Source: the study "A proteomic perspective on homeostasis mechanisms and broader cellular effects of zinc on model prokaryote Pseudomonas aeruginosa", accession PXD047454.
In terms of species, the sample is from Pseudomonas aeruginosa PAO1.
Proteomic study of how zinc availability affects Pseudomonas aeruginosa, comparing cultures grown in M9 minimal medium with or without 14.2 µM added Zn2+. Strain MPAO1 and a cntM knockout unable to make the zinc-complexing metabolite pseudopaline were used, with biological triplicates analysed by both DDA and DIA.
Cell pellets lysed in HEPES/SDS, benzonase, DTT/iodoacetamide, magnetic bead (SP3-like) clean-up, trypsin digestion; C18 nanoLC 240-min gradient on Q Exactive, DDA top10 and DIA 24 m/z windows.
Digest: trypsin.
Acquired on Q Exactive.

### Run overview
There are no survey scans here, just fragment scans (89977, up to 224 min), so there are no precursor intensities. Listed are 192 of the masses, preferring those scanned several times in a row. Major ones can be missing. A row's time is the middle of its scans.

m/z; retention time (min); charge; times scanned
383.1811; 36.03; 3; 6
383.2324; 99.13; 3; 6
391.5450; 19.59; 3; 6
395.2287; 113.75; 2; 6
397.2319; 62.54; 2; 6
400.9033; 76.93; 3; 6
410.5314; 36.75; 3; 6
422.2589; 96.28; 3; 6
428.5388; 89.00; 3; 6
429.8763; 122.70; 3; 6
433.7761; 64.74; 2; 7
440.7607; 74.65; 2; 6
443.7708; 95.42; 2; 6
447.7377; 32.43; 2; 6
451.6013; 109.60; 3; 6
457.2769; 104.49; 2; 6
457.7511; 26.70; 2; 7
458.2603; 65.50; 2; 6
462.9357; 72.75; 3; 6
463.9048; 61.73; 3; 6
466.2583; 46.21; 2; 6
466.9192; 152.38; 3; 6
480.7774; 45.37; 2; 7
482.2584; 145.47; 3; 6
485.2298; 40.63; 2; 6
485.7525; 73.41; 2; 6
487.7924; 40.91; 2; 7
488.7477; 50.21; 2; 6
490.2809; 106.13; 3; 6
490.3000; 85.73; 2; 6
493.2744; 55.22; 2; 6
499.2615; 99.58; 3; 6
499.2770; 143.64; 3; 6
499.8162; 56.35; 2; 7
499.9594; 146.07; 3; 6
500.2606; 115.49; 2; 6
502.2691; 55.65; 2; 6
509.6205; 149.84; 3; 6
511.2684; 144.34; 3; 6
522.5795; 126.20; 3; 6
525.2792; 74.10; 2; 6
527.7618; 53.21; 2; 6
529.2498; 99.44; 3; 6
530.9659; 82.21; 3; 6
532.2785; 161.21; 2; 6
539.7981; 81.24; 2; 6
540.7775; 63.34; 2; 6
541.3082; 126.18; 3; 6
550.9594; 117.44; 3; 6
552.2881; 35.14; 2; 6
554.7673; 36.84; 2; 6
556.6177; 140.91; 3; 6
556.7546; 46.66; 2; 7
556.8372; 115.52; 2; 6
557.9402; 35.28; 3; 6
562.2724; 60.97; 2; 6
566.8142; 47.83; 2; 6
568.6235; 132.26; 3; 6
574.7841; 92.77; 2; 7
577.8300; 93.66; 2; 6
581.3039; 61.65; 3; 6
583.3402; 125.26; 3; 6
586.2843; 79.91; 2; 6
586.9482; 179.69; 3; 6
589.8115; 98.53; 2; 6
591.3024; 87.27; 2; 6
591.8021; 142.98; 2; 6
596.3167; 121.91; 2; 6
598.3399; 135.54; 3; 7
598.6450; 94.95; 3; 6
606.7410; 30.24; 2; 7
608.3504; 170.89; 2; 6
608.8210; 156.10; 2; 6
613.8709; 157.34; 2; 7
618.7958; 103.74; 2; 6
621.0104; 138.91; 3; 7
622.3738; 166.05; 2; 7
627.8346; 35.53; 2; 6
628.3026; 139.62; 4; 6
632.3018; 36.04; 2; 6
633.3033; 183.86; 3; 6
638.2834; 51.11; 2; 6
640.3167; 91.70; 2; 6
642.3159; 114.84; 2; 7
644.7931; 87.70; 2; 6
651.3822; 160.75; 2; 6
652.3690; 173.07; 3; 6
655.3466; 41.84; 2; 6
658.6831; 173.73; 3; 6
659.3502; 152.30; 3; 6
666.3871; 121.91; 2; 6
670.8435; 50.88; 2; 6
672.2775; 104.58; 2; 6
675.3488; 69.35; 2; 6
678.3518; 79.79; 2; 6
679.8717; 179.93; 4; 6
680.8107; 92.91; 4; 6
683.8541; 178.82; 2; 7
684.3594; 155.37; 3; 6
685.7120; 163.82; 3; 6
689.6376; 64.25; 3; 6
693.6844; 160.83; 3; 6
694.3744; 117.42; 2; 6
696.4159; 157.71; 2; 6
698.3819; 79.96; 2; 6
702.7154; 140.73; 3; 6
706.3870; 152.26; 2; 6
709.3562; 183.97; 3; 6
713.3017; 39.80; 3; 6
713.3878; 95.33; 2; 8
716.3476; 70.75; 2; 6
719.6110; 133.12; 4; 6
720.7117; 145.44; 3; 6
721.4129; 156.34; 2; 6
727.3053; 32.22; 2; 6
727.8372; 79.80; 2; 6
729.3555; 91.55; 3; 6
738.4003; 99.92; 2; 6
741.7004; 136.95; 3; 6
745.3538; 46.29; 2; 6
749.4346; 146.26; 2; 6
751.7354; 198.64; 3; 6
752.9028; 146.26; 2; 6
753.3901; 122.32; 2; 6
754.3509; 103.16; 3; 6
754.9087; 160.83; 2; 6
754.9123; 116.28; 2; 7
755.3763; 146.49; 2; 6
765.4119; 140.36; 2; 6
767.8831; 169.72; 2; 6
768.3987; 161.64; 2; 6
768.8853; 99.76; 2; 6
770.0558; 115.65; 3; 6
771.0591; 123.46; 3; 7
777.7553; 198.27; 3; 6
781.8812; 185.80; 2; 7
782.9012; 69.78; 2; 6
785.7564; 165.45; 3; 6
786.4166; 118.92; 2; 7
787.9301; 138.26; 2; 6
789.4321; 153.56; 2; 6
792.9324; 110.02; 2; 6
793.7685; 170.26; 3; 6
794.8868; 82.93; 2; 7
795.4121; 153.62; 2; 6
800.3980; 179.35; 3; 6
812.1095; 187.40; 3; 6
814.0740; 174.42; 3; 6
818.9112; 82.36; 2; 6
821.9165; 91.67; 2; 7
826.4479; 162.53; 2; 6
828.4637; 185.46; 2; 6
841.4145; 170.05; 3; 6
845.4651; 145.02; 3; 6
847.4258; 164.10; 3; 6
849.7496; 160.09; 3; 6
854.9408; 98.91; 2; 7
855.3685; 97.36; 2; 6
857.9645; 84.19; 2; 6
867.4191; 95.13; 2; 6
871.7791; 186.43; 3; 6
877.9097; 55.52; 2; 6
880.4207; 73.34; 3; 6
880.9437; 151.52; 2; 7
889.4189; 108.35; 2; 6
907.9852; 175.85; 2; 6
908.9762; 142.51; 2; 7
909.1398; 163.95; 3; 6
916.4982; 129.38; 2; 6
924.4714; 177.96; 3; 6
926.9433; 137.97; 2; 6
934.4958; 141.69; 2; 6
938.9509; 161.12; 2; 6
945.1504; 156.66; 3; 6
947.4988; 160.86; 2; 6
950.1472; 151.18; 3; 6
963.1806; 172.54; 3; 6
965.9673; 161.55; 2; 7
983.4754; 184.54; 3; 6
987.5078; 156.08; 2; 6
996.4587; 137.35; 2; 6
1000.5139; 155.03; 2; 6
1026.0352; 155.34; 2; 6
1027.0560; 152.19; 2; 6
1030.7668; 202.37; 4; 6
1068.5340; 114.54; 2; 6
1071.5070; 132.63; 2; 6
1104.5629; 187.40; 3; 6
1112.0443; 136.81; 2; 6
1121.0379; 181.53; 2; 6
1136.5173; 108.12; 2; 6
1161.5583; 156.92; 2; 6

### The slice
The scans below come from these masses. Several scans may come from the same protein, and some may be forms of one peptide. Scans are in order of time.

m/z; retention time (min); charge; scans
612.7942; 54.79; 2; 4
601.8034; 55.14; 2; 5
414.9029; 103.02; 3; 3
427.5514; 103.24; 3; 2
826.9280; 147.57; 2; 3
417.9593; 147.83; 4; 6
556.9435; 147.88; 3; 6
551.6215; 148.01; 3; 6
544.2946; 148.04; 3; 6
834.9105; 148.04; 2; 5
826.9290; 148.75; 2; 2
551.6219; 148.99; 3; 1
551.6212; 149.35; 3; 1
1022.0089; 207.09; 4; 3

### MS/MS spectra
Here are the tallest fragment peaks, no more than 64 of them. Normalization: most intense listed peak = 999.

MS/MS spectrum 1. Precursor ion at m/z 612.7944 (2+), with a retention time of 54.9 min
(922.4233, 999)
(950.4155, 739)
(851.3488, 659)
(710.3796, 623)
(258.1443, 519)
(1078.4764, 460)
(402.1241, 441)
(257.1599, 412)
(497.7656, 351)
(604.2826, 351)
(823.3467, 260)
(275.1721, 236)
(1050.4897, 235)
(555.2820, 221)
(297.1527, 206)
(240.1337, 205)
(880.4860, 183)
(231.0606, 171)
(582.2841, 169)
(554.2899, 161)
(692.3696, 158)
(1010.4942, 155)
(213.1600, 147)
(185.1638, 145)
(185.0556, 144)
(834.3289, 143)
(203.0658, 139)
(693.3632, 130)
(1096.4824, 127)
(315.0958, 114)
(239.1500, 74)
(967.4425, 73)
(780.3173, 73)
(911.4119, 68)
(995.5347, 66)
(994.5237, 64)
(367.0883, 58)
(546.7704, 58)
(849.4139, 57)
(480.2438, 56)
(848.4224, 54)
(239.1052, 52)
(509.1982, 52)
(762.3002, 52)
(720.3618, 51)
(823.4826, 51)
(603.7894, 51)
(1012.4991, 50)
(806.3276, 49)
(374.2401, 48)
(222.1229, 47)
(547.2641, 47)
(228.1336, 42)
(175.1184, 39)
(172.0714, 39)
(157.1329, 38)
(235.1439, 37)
First choice: unknown

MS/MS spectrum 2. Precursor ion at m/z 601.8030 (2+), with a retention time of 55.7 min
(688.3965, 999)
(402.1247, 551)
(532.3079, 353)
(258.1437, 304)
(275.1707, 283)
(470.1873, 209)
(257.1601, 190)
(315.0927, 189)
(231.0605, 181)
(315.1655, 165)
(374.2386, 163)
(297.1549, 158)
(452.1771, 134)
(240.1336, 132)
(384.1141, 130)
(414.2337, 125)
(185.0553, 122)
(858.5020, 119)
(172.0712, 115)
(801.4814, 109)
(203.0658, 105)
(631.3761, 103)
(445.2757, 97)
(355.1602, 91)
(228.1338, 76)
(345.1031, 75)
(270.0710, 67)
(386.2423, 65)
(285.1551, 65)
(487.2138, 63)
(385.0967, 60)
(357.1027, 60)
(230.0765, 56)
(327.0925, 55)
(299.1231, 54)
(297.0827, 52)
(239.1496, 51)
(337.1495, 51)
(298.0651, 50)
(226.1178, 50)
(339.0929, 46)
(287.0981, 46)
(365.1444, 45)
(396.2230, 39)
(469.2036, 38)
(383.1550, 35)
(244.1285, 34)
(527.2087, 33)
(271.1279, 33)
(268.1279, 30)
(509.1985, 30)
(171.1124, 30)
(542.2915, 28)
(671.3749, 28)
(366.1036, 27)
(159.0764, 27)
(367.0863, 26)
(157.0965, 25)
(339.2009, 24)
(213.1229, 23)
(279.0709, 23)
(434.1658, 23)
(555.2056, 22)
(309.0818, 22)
First choice: DDNGIGVSAVQK (0.99)
Source protein: Elongation factor Tu (tufA, P09591)
Peaks accounted for: y7+ (688.3965); b4+ (402.1247); y5+ (532.3079); y2-NH3+ (258.1437); y2+ (275.1707); y2-H2O+ (257.1601); b2+ (231.0605); GVSA internal (315.1655); y3+ (374.2386); b4-H2O+ (384.1141); y9+ (858.5020); NG internal (172.0712); y8+ (801.4814); a2+ (203.0658); y6+ (631.3761); y4+ (445.2757); VQ internal (228.1338); b3+ (345.1031); NGI internal (285.1551); b4-NH3+ (385.0967); DN internal (230.0765); b3-H2O+ (327.0925); GVS-H2O internal (226.1178); DNG internal (287.0981); GVS internal (244.1285); GI internal (171.1124); y7-NH3+ (671.3749); SA internal (159.0764); GV internal (157.0965); b6-NH3+ (555.2056)

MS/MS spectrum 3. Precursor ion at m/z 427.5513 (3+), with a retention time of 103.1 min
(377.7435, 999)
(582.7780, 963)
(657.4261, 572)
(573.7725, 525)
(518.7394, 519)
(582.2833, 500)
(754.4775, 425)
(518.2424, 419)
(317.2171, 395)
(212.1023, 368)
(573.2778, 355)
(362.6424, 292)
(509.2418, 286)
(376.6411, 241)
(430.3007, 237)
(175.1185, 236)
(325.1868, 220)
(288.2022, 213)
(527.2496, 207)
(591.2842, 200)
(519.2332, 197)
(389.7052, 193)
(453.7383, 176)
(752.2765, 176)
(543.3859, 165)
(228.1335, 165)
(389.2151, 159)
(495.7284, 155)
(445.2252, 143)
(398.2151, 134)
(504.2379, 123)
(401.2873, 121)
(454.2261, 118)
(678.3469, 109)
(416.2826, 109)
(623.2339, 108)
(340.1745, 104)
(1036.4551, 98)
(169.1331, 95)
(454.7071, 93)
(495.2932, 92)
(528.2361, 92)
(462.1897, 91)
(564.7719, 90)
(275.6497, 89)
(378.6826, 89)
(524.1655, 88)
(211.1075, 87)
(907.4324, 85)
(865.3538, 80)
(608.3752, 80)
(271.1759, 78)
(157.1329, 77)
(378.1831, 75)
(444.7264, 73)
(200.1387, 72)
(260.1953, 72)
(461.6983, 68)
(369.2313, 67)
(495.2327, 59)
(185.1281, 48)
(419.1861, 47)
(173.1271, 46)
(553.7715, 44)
First choice: VQEEVEIVGIK with a calcium ion in place of two protons (+37.947 Da); the site is not settled (0.90)
Source protein: Elongation factor Tu (tufA, P09591)
Peaks accounted for: y10-NH3++ (582.7780); y9-NH3++ (518.7394); y10-H2O++ (582.2833); y3+ (317.2171); y10++ (591.2842); b6+ (752.2765); b2+ (228.1335); y4+ (416.2826); b5+ (623.2339); b4+ (524.1655); b2-NH3+ (211.1075); b7+ (865.3538); a2+ (200.1387); y2+ (260.1953)

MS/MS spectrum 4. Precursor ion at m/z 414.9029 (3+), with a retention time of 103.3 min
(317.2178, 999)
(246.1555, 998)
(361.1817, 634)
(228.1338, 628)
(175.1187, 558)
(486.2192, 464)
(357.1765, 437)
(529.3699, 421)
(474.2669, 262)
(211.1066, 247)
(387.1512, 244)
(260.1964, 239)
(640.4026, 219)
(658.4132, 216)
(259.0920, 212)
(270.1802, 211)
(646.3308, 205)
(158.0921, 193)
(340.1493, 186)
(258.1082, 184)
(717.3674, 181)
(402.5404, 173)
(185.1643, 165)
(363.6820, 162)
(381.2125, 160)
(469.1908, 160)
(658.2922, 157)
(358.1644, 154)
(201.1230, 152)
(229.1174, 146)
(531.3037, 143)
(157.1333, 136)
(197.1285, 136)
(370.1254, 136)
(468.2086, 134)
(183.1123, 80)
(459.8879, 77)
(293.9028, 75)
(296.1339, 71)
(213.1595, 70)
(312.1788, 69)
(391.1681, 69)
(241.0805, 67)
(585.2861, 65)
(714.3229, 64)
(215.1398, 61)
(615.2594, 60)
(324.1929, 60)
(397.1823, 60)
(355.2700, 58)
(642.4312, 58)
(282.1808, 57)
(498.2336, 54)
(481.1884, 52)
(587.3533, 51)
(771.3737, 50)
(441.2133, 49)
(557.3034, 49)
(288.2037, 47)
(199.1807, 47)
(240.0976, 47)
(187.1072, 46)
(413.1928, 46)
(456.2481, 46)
Relative to scan 3, this peptide measures about 37.95 Da lighter. The peaks in common include that scan's b2+, y2+ and y3+. Shifted by that mass: that scan's b4+ to 486.2192, b5+ to 585.2861, b6+ to 714.3229.
First choice: VQEEVEIVGIK (0.99)
Source protein: Elongation factor Tu (tufA, P09591)
Peaks accounted for: y3+ (317.2178); b2+ (228.1338); b4+ (486.2192); b3+ (357.1765); y5+ (529.3699); b2-NH3+ (211.1066); QEE internal (387.1512); y2+ (260.1964); y6-H2O+ (640.4026); y6+ (658.4132); IVG internal (270.1802); b3-NH3+ (340.1493); b4-NH3+ (469.1908); b4-H2O+ (468.2086); b5+ (585.2861); b6+ (714.3229)

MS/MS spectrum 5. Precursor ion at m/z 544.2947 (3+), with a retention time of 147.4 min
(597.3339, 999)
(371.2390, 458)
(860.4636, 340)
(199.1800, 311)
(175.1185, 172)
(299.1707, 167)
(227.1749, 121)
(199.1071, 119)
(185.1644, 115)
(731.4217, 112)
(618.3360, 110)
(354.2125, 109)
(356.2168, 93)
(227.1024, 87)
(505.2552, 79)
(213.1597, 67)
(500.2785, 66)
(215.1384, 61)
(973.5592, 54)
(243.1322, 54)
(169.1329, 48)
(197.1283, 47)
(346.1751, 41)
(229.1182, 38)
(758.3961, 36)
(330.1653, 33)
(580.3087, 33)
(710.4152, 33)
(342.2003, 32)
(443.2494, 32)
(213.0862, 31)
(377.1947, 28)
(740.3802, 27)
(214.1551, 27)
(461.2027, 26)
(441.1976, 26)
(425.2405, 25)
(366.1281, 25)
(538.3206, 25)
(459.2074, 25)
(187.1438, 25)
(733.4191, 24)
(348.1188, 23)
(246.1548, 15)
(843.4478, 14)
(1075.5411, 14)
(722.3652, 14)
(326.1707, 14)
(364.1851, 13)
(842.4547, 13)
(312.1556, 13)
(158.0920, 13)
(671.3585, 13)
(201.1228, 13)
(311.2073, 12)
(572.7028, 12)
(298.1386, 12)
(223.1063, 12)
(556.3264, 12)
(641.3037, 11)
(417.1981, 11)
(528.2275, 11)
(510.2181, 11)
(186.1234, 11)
First choice: LVETLDSYIPEPVR (0.99)
Source protein: Elongation factor Tu (tufA, P09591)
Peaks accounted for: y5+ (597.3339); y3+ (371.2390); y1+ (175.1185); y5++ (299.1707); PE-CO internal (199.1071); a2+ (185.1644); y3-NH3+ (354.2125); PE internal (227.1024); b2+ (213.1597); y4+ (500.2785); TL internal (215.1384); PV-CO internal (169.1329); PV internal (197.1283); SYI-H2O internal (346.1751); VE internal (229.1182); b7+ (758.3961); VET internal (330.1653); y5-NH3+ (580.3087); y6+ (710.4152); b3+ (342.2003); b4+ (443.2494); b7-H2O+ (740.3802); b4-H2O+ (425.2405); DSY internal (366.1281); b5-H2O+ (538.3206); ETLD internal (459.2074); TL-CO internal (187.1438); DSY-H2O internal (348.1188); y9+ (1075.5411); EPV internal (326.1707); SYI internal (364.1851); VET-H2O internal (312.1556); y1-NH3+ (158.0920); b6+ (671.3585); VE-CO internal (201.1228); b5+ (556.3264); TLDS internal (417.1981); y3++ (186.1234)
Likely co-fragmented peptide: IIELLQMAR (2+, m/z 543.82): b2+ (227.1749); y2+ (246.1548); b3+ (356.2168); y3+ (377.1947); y4+ (505.2552); y5+ (618.3360); y6+ (731.4217); y7+ (860.4636)

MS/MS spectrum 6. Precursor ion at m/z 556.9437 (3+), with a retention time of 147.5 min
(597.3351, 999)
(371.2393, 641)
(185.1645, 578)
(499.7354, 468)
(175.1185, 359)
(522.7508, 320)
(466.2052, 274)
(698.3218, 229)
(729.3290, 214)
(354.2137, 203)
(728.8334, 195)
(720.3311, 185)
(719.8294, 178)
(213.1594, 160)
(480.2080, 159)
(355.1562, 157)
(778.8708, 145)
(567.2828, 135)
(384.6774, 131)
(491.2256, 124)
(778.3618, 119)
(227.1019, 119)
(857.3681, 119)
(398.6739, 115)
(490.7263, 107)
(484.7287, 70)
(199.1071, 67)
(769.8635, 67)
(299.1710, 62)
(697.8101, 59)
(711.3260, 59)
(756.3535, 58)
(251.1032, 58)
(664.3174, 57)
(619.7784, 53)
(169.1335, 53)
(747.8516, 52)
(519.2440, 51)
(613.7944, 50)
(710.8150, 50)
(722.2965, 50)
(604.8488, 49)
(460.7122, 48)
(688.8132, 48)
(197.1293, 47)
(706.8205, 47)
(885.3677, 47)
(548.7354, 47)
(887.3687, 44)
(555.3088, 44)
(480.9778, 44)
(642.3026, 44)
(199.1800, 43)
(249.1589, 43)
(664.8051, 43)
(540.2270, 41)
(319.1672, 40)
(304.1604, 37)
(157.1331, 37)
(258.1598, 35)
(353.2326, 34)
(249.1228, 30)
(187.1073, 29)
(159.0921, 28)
Against scan 5, the neutral mass is about 37.95 Da heavier. The peaks in common include scan 5's b2+, y1+, y3+, y5+ and y5++.
First choice: LVETLDSYIPEPVR plus a calcium ion in place of two protons (+37.947 Da), site not determined (0.90)
Source protein: Elongation factor Tu (tufA, P09591)
Peaks accounted for: y5+ (597.3351); y3+ (371.2393); a2+ (185.1645); y1+ (175.1185); y12++ M+1 (729.3290); y3-NH3+ (354.2137); y12++ (728.8334); y12-H2O++ M+1 (720.3311); y12-H2O++ (719.8294); b2+ (213.1594); y13++ (778.3618); PE internal (227.1019); PE-CO internal (199.1071); y5++ (299.1710); SY internal (251.1032); y11++ (664.3174); PV-CO internal (169.1335); y13+++ (519.2440); y10++ (613.7944); PV internal (197.1293); y9-NH3++ (548.7354)

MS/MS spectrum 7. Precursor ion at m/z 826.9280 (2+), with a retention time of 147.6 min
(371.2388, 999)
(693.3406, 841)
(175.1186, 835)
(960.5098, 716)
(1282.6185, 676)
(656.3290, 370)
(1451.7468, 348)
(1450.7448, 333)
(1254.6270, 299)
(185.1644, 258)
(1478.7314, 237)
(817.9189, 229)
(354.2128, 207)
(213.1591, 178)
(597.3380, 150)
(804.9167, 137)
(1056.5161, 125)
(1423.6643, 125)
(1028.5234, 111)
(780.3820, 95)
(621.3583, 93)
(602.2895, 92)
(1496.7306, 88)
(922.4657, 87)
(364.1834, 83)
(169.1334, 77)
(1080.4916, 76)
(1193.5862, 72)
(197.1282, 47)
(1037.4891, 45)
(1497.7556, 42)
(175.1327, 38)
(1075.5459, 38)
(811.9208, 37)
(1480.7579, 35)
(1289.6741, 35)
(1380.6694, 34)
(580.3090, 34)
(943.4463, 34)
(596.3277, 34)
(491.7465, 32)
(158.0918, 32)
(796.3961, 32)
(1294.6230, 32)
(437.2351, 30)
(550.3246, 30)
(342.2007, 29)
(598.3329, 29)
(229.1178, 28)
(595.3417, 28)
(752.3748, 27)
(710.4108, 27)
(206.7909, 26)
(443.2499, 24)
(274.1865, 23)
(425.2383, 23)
Compared with scan 5, this peptide measures about 21.98 Da heavier. The peaks in common include scan 5's b2+, y1+, y3+, y5+, y6+ and y9+. Moved by the same mass: scan 5's b3+ to 364.1834, b6+ to 693.3406, b7+ to 780.3820.
First choice: LVETLDSYIPEPVR + a sodium ion in place of a proton (+21.982 Da) (site open) (0.90)
Source protein: Elongation factor Tu (tufA, P09591)
Peaks accounted for: y3+ (371.2388); b6+ (693.3406); y1+ (175.1186); y8+ (960.5098); b11+ (1282.6185); a13+ M+1 (1451.7468); a13+ (1450.7448); a11+ (1254.6270); a2+ (185.1644); b13+ (1478.7314); precursor-H2O++ (817.9189); y3-NH3+ (354.2128); b2+ (213.1591); y5+ (597.3380); b9+ (1056.5161); y12-NH3+ (1423.6643); a9+ (1028.5234); b7+ (780.3820); b3+ (364.1834); PV-CO internal (169.1334); PV internal (197.1282); y9+ (1075.5459); y11+ (1289.6741); y5-NH3+ (580.3090); b8+ (943.4463); y1-NH3+ (158.0918); IPEP internal (437.2351); LD internal (229.1178); a7+ (752.3748); y6+ (710.4108); y2+ (274.1865)

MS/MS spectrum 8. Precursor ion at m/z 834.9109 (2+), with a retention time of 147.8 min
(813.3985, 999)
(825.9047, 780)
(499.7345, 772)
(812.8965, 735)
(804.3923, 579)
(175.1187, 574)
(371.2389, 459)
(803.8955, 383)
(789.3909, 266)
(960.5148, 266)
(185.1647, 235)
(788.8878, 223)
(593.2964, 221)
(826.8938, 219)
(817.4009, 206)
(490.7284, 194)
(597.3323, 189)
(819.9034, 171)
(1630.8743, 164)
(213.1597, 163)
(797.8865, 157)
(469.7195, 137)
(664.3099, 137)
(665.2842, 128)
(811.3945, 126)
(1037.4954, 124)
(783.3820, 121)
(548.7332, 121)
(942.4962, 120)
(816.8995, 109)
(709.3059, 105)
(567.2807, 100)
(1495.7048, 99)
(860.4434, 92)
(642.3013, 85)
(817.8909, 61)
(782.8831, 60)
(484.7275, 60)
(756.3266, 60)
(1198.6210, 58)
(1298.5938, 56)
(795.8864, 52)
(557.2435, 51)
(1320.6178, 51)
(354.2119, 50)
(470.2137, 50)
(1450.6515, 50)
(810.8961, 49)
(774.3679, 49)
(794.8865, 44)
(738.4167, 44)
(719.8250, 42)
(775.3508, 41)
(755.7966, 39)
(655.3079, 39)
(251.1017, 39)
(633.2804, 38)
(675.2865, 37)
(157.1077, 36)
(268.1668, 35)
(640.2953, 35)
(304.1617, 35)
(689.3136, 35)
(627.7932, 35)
Same neutral mass as scan 6, in a different charge state and at about the same time. Recurring here: scan 6's b2+, y1+, y3+, y5+ and y11++.
First choice: LVETLDSYIPEPVR plus a calcium ion in place of two protons (+37.947 Da), site not determined (0.90)
Source protein: Elongation factor Tu (tufA, P09591)
Peaks accounted for: precursor-H2O++ (825.9047); y1+ (175.1187); y3+ (371.2389); y8+ (960.5148); a2+ (185.1647); y5+ (597.3323); b2+ (213.1597); y11++ (664.3099); y9-NH3++ (548.7332); y8-H2O+ (942.4962); b6+ (709.3059); b11+ (1298.5938); y9++ (557.2435); y3-NH3+ (354.2119); y12-H2O++ (719.8250); y11-H2O++ (655.3079); y1-H2O+ (157.1077)

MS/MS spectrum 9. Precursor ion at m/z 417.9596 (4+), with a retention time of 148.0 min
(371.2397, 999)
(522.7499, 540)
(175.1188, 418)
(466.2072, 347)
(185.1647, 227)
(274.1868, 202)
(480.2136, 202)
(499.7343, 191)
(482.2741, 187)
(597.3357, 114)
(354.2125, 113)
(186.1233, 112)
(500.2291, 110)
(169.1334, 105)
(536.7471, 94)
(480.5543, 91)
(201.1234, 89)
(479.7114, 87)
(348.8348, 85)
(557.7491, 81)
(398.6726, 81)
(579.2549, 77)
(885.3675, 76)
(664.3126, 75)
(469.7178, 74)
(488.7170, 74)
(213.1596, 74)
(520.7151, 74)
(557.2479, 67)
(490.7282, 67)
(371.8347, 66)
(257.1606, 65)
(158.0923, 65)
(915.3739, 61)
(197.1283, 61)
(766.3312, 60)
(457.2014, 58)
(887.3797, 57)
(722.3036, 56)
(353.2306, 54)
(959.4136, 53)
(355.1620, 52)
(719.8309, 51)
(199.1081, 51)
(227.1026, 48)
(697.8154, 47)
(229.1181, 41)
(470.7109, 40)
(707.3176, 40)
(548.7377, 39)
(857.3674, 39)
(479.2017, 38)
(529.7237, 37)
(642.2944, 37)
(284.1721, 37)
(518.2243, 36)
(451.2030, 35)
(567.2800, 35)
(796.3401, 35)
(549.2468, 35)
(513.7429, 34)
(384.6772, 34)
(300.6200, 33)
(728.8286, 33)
Same neutral mass as scan 6, at another charge and at about the same time. The peaks in common include scan 6's b2+, y1+, y3+, y5+, y11++ and y12++.
First choice: LVETLDSYIPEPVR with a calcium ion in place of two protons (+37.947 Da); the site is not settled (0.90)
Source protein: Elongation factor Tu (tufA, P09591)
Peaks accounted for: y3+ (371.2397); y1+ (175.1188); a2+ (185.1647); y2+ (274.1868); y4-H2O+ (482.2741); y5+ (597.3357); y3-NH3+ (354.2125); y3++ (186.1233); PV-CO internal (169.1334); VE-CO internal (201.1234); y9++ M+1 (557.7491); y11++ (664.3126); b2+ (213.1596); y9++ (557.2479); y2-NH3+ (257.1606); y1-NH3+ (158.0923); PV internal (197.1283); y3-H2O+ (353.2306); y12-H2O++ (719.8309); PE-CO internal (199.1081); PE internal (227.1026); VE internal (229.1181); y9-NH3++ (548.7377); b7+ (796.3401); y12++ (728.8286)

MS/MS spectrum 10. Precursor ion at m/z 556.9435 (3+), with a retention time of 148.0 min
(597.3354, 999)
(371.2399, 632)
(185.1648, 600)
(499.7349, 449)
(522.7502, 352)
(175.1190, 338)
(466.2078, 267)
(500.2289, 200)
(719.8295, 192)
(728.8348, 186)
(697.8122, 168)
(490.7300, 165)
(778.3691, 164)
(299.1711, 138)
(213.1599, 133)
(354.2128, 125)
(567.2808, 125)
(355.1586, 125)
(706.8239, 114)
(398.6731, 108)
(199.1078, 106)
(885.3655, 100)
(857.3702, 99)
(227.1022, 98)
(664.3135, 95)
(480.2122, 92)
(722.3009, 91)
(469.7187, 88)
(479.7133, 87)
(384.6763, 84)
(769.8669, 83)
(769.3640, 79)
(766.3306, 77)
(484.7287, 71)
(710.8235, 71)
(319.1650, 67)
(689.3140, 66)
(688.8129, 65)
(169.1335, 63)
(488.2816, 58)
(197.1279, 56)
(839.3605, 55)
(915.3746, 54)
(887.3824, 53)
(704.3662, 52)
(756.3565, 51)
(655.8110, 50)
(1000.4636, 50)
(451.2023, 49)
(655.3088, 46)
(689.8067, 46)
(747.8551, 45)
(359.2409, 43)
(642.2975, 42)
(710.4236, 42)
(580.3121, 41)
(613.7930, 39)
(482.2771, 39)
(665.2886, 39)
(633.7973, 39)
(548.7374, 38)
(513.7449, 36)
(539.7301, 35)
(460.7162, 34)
Same precursor as scan 6. Shared peaks include scan 6's y1+, y3+, y5+, y5++, y10++, y11++, y12++ and y13++.
First choice: LVETLDSYIPEPVR plus a calcium ion in place of two protons (+37.947 Da), site not determined (0.90)
Source protein: Elongation factor Tu (tufA, P09591)
Peaks accounted for: y5+ (597.3354); y3+ (371.2399); a2+ (185.1648); y1+ (175.1190); y12-H2O++ (719.8295); y12++ (728.8348); y13++ (778.3691); y5++ (299.1711); b2+ (213.1599); y3-NH3+ (354.2128); PE-CO internal (199.1078); PE internal (227.1022); y11++ (664.3135); y13-H2O++ M+1 (769.8669); y13-H2O++ (769.3640); PV-CO internal (169.1335); PV internal (197.1279); y11-H2O++ M+1 (655.8110); y11-H2O++ (655.3088); y6+ (710.4236); y5-NH3+ (580.3121); y10++ (613.7930); y4-H2O+ (482.2771); y9-NH3++ (548.7374)

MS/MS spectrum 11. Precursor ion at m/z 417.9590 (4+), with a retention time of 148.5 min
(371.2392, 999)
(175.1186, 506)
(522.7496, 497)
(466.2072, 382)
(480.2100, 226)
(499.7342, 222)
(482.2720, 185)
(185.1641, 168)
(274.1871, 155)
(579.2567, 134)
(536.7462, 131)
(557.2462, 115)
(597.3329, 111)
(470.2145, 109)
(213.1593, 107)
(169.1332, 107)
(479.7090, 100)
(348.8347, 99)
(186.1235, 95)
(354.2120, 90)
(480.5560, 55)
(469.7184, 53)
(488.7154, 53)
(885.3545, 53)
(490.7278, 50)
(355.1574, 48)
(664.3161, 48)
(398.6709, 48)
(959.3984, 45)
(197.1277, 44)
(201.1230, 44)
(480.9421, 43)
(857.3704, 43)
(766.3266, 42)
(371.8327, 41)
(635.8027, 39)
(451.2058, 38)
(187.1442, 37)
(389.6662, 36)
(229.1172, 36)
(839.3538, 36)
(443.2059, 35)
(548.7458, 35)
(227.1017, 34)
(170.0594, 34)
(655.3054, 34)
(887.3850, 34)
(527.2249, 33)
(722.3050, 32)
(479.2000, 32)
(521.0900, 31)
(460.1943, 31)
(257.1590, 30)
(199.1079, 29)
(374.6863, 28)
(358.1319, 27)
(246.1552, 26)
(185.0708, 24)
The same neutral mass as scan 8, at another charge. The peaks in common include that scan's b2+, y1+, y3+, y5+, y9++ and y11++.
First choice: LVETLDSYIPEPVR with a calcium ion in place of two protons (+37.947 Da) (unlocalised) (0.90)
Source protein: Elongation factor Tu (tufA, P09591)
Peaks accounted for: y3+ (371.2392); y1+ (175.1186); y4-H2O+ (482.2720); a2+ (185.1641); y2+ (274.1871); y9++ (557.2462); y5+ (597.3329); b2+ (213.1593); PV-CO internal (169.1332); y3++ (186.1235); y3-NH3+ (354.2120); y11++ (664.3161); b8+ (959.3984); PV internal (197.1277); VE-CO internal (201.1230); VE internal (229.1172); PE internal (227.1017); y11-H2O++ (655.3054); y2-NH3+ (257.1590); PE-CO internal (199.1079)

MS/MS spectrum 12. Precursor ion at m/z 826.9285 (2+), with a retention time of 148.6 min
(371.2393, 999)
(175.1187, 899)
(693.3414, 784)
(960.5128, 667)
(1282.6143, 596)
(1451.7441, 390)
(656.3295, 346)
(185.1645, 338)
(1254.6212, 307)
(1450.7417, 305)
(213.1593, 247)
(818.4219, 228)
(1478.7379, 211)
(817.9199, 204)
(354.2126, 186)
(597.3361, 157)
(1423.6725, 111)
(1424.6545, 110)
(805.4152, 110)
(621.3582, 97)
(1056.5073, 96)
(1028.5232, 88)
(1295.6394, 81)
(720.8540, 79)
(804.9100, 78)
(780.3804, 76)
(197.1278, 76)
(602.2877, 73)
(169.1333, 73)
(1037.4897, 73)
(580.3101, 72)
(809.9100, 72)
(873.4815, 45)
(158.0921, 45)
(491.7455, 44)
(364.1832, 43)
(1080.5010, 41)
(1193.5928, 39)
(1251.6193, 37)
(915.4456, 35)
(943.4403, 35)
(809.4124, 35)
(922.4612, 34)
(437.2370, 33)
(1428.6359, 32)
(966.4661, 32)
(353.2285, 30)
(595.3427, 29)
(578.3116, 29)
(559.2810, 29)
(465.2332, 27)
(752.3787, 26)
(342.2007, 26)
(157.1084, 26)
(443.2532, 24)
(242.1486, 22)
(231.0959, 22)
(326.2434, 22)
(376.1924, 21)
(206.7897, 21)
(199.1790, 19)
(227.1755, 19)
Same precursor as scan 7. Shared peaks include that scan's b7+, b8+, b11+, b13+, y1+, y3+, y5+ and y8+.
First choice: LVETLDSYIPEPVR, carrying a sodium ion in place of a proton (+21.982 Da) at an undetermined site (0.90)
Source protein: Elongation factor Tu (tufA, P09591)
Peaks accounted for: y3+ (371.2393); y1+ (175.1187); b6+ (693.3414); y8+ (960.5128); b11+ (1282.6143); a13+ M+1 (1451.7441); a2+ (185.1645); a11+ (1254.6212); a13+ (1450.7417); b2+ (213.1593); precursor-NH3++ (818.4219); b13+ (1478.7379); precursor-H2O++ (817.9199); y3-NH3+ (354.2126); y5+ (597.3361); y12-NH3+ (1423.6725); y12++ (720.8540); b7+ (780.3804); PV internal (197.1278); PV-CO internal (169.1333); y5-NH3+ (580.3101); y7+ (873.4815); y1-NH3+ (158.0921); b3+ (364.1832); a8+ (915.4456); b8+ (943.4403); a4+ (437.2370); y3-H2O+ (353.2285); b5+ (578.3116); b4+ (465.2332); a7+ (752.3787); y1-H2O+ (157.1084)

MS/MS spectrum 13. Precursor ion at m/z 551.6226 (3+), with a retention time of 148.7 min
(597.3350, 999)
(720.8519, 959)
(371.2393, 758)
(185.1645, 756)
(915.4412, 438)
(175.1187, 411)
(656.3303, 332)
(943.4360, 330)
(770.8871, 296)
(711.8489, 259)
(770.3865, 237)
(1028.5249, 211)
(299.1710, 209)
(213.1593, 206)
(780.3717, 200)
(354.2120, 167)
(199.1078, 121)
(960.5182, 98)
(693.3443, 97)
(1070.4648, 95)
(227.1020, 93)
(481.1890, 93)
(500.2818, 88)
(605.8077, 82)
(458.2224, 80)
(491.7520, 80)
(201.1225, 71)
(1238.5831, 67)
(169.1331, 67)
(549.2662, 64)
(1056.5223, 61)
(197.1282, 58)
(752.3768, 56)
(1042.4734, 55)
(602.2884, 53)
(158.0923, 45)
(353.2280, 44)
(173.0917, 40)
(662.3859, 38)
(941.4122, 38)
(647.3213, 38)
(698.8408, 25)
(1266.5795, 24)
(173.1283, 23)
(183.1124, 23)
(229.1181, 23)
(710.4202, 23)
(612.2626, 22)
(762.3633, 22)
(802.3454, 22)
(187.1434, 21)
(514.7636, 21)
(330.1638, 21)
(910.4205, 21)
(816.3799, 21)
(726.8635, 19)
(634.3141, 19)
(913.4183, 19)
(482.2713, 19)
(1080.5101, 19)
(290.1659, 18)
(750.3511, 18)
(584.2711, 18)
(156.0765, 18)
Same neutral mass as scan 12, at another charge and at about the same time. A modification may sit on another residue here, which would move the fragments between the two sites. Shared peaks include scan 12's b6+, b7+, b8+, y1+, y3+, y5+, y8+ and y12++.
First choice: LVETLDSYIPEPVR, carrying a sodium ion in place of a proton (+21.982 Da) at an undetermined site (0.90)
Source protein: Elongation factor Tu (tufA, P09591)
Peaks accounted for: y5+ (597.3350); y12++ (720.8519); y3+ (371.2393); a2+ (185.1645); a8+ (915.4412); y1+ (175.1187); y11++ (656.3303); b8+ (943.4360); y13++ M+1 (770.8871); y12-H2O++ (711.8489); y13++ (770.3865); a9+ (1028.5249); y5++ (299.1710); b2+ (213.1593); b7+ (780.3717); y3-NH3+ (354.2120); PE-CO internal (199.1078); y8+ (960.5182); b6+ (693.3443); PE internal (227.1020); ETLD(na) internal (481.1890); y4+ (500.2818); y10++ (605.8077); VE-CO internal (201.1225); PV-CO internal (169.1331); y9++ (549.2662); b9+ (1056.5223); PV internal (197.1282); a7+ (752.3768); y1-NH3+ (158.0923); y3-H2O+ (353.2280); y11-H2O++ (647.3213); VE internal (229.1181); y6+ (710.4202); b7-H2O+ (762.3633); VET internal (330.1638); y4-H2O+ (482.2713); y5-H2O++ (290.1659)

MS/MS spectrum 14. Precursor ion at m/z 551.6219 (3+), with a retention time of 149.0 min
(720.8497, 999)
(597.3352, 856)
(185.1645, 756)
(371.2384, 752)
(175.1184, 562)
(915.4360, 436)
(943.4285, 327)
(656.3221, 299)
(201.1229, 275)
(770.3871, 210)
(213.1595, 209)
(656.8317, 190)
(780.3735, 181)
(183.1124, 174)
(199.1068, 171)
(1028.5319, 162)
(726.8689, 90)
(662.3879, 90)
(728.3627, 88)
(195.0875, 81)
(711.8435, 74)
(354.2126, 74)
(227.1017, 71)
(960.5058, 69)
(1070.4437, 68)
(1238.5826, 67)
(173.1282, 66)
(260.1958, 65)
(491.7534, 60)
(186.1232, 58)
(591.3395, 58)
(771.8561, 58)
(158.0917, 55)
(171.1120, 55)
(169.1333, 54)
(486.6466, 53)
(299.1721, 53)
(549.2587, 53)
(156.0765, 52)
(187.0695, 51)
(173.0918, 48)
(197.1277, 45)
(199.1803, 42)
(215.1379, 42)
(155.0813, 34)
Same neutral mass as scan 12, at another charge and at about the same time. A modification may sit on another residue here, which would move the fragments between the two sites. Recurring here: scan 12's b2+, b7+, b8+, y1+, y3+, y5+, y8+ and y12++.
First choice: LVETLDSYIPEPVR, carrying a sodium ion in place of a proton (+21.982 Da) at an undetermined site (0.90)
Source protein: Elongation factor Tu (tufA, P09591)
Peaks accounted for: y12++ (720.8497); y5+ (597.3352); a2+ (185.1645); y3+ (371.2384); y1+ (175.1184); a8+ (915.4360); b8+ (943.4285); y11++ (656.3221); y13++ (770.3871); b2+ (213.1595); b7+ (780.3735); PE-CO internal (199.1068); y12-H2O++ (711.8435); y3-NH3+ (354.2126); PE internal (227.1017); y8+ (960.5058); y3++ (186.1232); y1-NH3+ (158.0917); PV-CO internal (169.1333); y5++ (299.1721); y9++ (549.2587); PV internal (197.1277); TL internal (215.1379)

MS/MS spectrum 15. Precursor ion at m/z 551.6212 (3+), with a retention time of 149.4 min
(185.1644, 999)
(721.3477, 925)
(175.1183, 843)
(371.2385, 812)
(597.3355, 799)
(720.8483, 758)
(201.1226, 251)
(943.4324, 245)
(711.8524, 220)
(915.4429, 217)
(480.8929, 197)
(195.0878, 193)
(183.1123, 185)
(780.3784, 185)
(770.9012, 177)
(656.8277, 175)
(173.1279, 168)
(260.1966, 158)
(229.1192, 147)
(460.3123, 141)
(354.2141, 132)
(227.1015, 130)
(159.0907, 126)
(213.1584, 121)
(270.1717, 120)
First choice: LVETLDSYIPEPVR with a sodium ion in place of a proton (+21.982 Da) (unlocalised) (0.40)
Source protein: Elongation factor Tu (tufA, P09591), if the peptide is right
Peaks accounted for: a2+ (185.1644); y12++ M+1 (721.3477); y1+ (175.1183); y3+ (371.2385); y5+ (597.3355); y12++ (720.8483); LD-CO internal (201.1226); b8+ (943.4324); y12-H2O++ (711.8524); a8+ (915.4429); b7+ (780.3784); LD internal (229.1192); y3-NH3+ (354.2141); PE internal (227.1015); b2+ (213.1584)

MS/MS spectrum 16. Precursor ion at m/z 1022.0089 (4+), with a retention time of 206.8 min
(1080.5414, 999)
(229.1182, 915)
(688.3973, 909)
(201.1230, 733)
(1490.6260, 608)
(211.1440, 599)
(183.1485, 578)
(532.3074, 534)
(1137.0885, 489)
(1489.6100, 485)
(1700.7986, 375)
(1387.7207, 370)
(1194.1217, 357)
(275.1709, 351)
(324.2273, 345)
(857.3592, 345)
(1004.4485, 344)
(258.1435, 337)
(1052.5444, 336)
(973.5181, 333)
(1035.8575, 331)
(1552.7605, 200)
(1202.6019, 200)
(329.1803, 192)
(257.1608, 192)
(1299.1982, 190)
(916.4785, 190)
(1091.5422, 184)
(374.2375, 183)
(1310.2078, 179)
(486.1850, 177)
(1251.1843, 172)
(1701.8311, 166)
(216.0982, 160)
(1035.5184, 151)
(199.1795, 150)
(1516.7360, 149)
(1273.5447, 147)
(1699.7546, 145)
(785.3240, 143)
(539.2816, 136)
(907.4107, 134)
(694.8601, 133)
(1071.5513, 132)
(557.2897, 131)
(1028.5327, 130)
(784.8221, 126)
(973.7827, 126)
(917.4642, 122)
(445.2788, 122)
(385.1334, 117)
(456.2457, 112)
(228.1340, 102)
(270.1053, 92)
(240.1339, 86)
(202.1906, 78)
Against scan 2, the neutral mass is about 2882.42 Da heavier. The peaks in common include that scan's y2+, y3+, y4+, y5+ and y7+.
First choice: DLLNTYDFPGDDTPIIIGSALMALEGKDDNGIGVSAVQK, carrying a sodium ion in place of a proton (+21.982 Da) at an undetermined site (0.90)
Source protein: Elongation factor Tu (tufA, P09591)
Peaks accounted for: y22++ (1080.5414); b2+ (229.1182); y7+ (688.3973); a2+ (201.1230); b13+ M+1 (1490.6260); PI internal (211.1440); PI-CO internal (183.1485); y5+ (532.3074); y23++ (1137.0885); b13+ (1489.6100); y14+ (1387.7207); y2+ (275.1709); PII internal (324.2273); b7+ (857.3592); b8+ (1004.4485); y2-NH3+ (258.1435); y12+ (1202.6019); LNT internal (329.1803); y2-H2O+ (257.1608); y18++ (916.4785); y3+ (374.2375); PGDDT internal (486.1850); NT internal (216.0982); y15+ (1516.7360); b11+ (1273.5447); b15+ (1699.7546); b5-H2O+ (539.2816); y22-H2O++ (1071.5513); b5+ (557.2897); y4+ (445.2788); PGDD internal (385.1334); b4+ (456.2457); LN internal (228.1340)

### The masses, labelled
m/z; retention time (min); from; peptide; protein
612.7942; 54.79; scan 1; not assigned; -
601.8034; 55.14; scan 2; DDNGIGVSAVQK; tufA
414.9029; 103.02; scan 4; VQEEVEIVGIK; tufA
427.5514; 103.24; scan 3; VQEEVEIVGIK and a calcium ion in place of two protons (+37.947 Da), position not fixed by the fragments; tufA
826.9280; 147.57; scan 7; LVETLDSYIPEPVR and a sodium ion in place of a proton (+21.982 Da), position not fixed by the fragments; tufA
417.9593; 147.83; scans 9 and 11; LVETLDSYIPEPVR + a calcium ion in place of two protons (+37.947 Da) (site open); tufA
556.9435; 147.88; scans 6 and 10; LVETLDSYIPEPVR, carrying a calcium ion in place of two protons (+37.947 Da) at an undetermined site; tufA
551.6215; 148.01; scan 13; LVETLDSYIPEPVR plus a sodium ion in place of a proton (+21.982 Da), site not determined; tufA
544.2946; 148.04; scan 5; LVETLDSYIPEPVR; tufA
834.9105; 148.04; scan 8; LVETLDSYIPEPVR and a calcium ion in place of two protons (+37.947 Da), position not fixed by the fragments; tufA
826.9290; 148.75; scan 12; LVETLDSYIPEPVR plus a sodium ion in place of a proton (+21.982 Da), site not determined; tufA
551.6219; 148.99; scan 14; LVETLDSYIPEPVR plus a sodium ion in place of a proton (+21.982 Da), site not determined; tufA
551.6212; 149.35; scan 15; LVETLDSYIPEPVR and a sodium ion in place of a proton (+21.982 Da), position not fixed by the fragments (only a guess); tufA, if the peptide is right
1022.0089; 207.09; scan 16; DLLNTYDFPGDDTPIIIGSALMALEGKDDNGIGVSAVQK, carrying a sodium ion in place of a proton (+21.982 Da) at an undetermined site; tufA

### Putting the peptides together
- Scans 2, 3, 4, 5, 6, 7, 8, 9, 10, 11, 12, 13, 14 and 16: 4 peptides of Elongation factor Tu (tufA, P09591). These scans cover residues 156-208 and 242-252 of its 397 residues. Scan 15 may belong here too.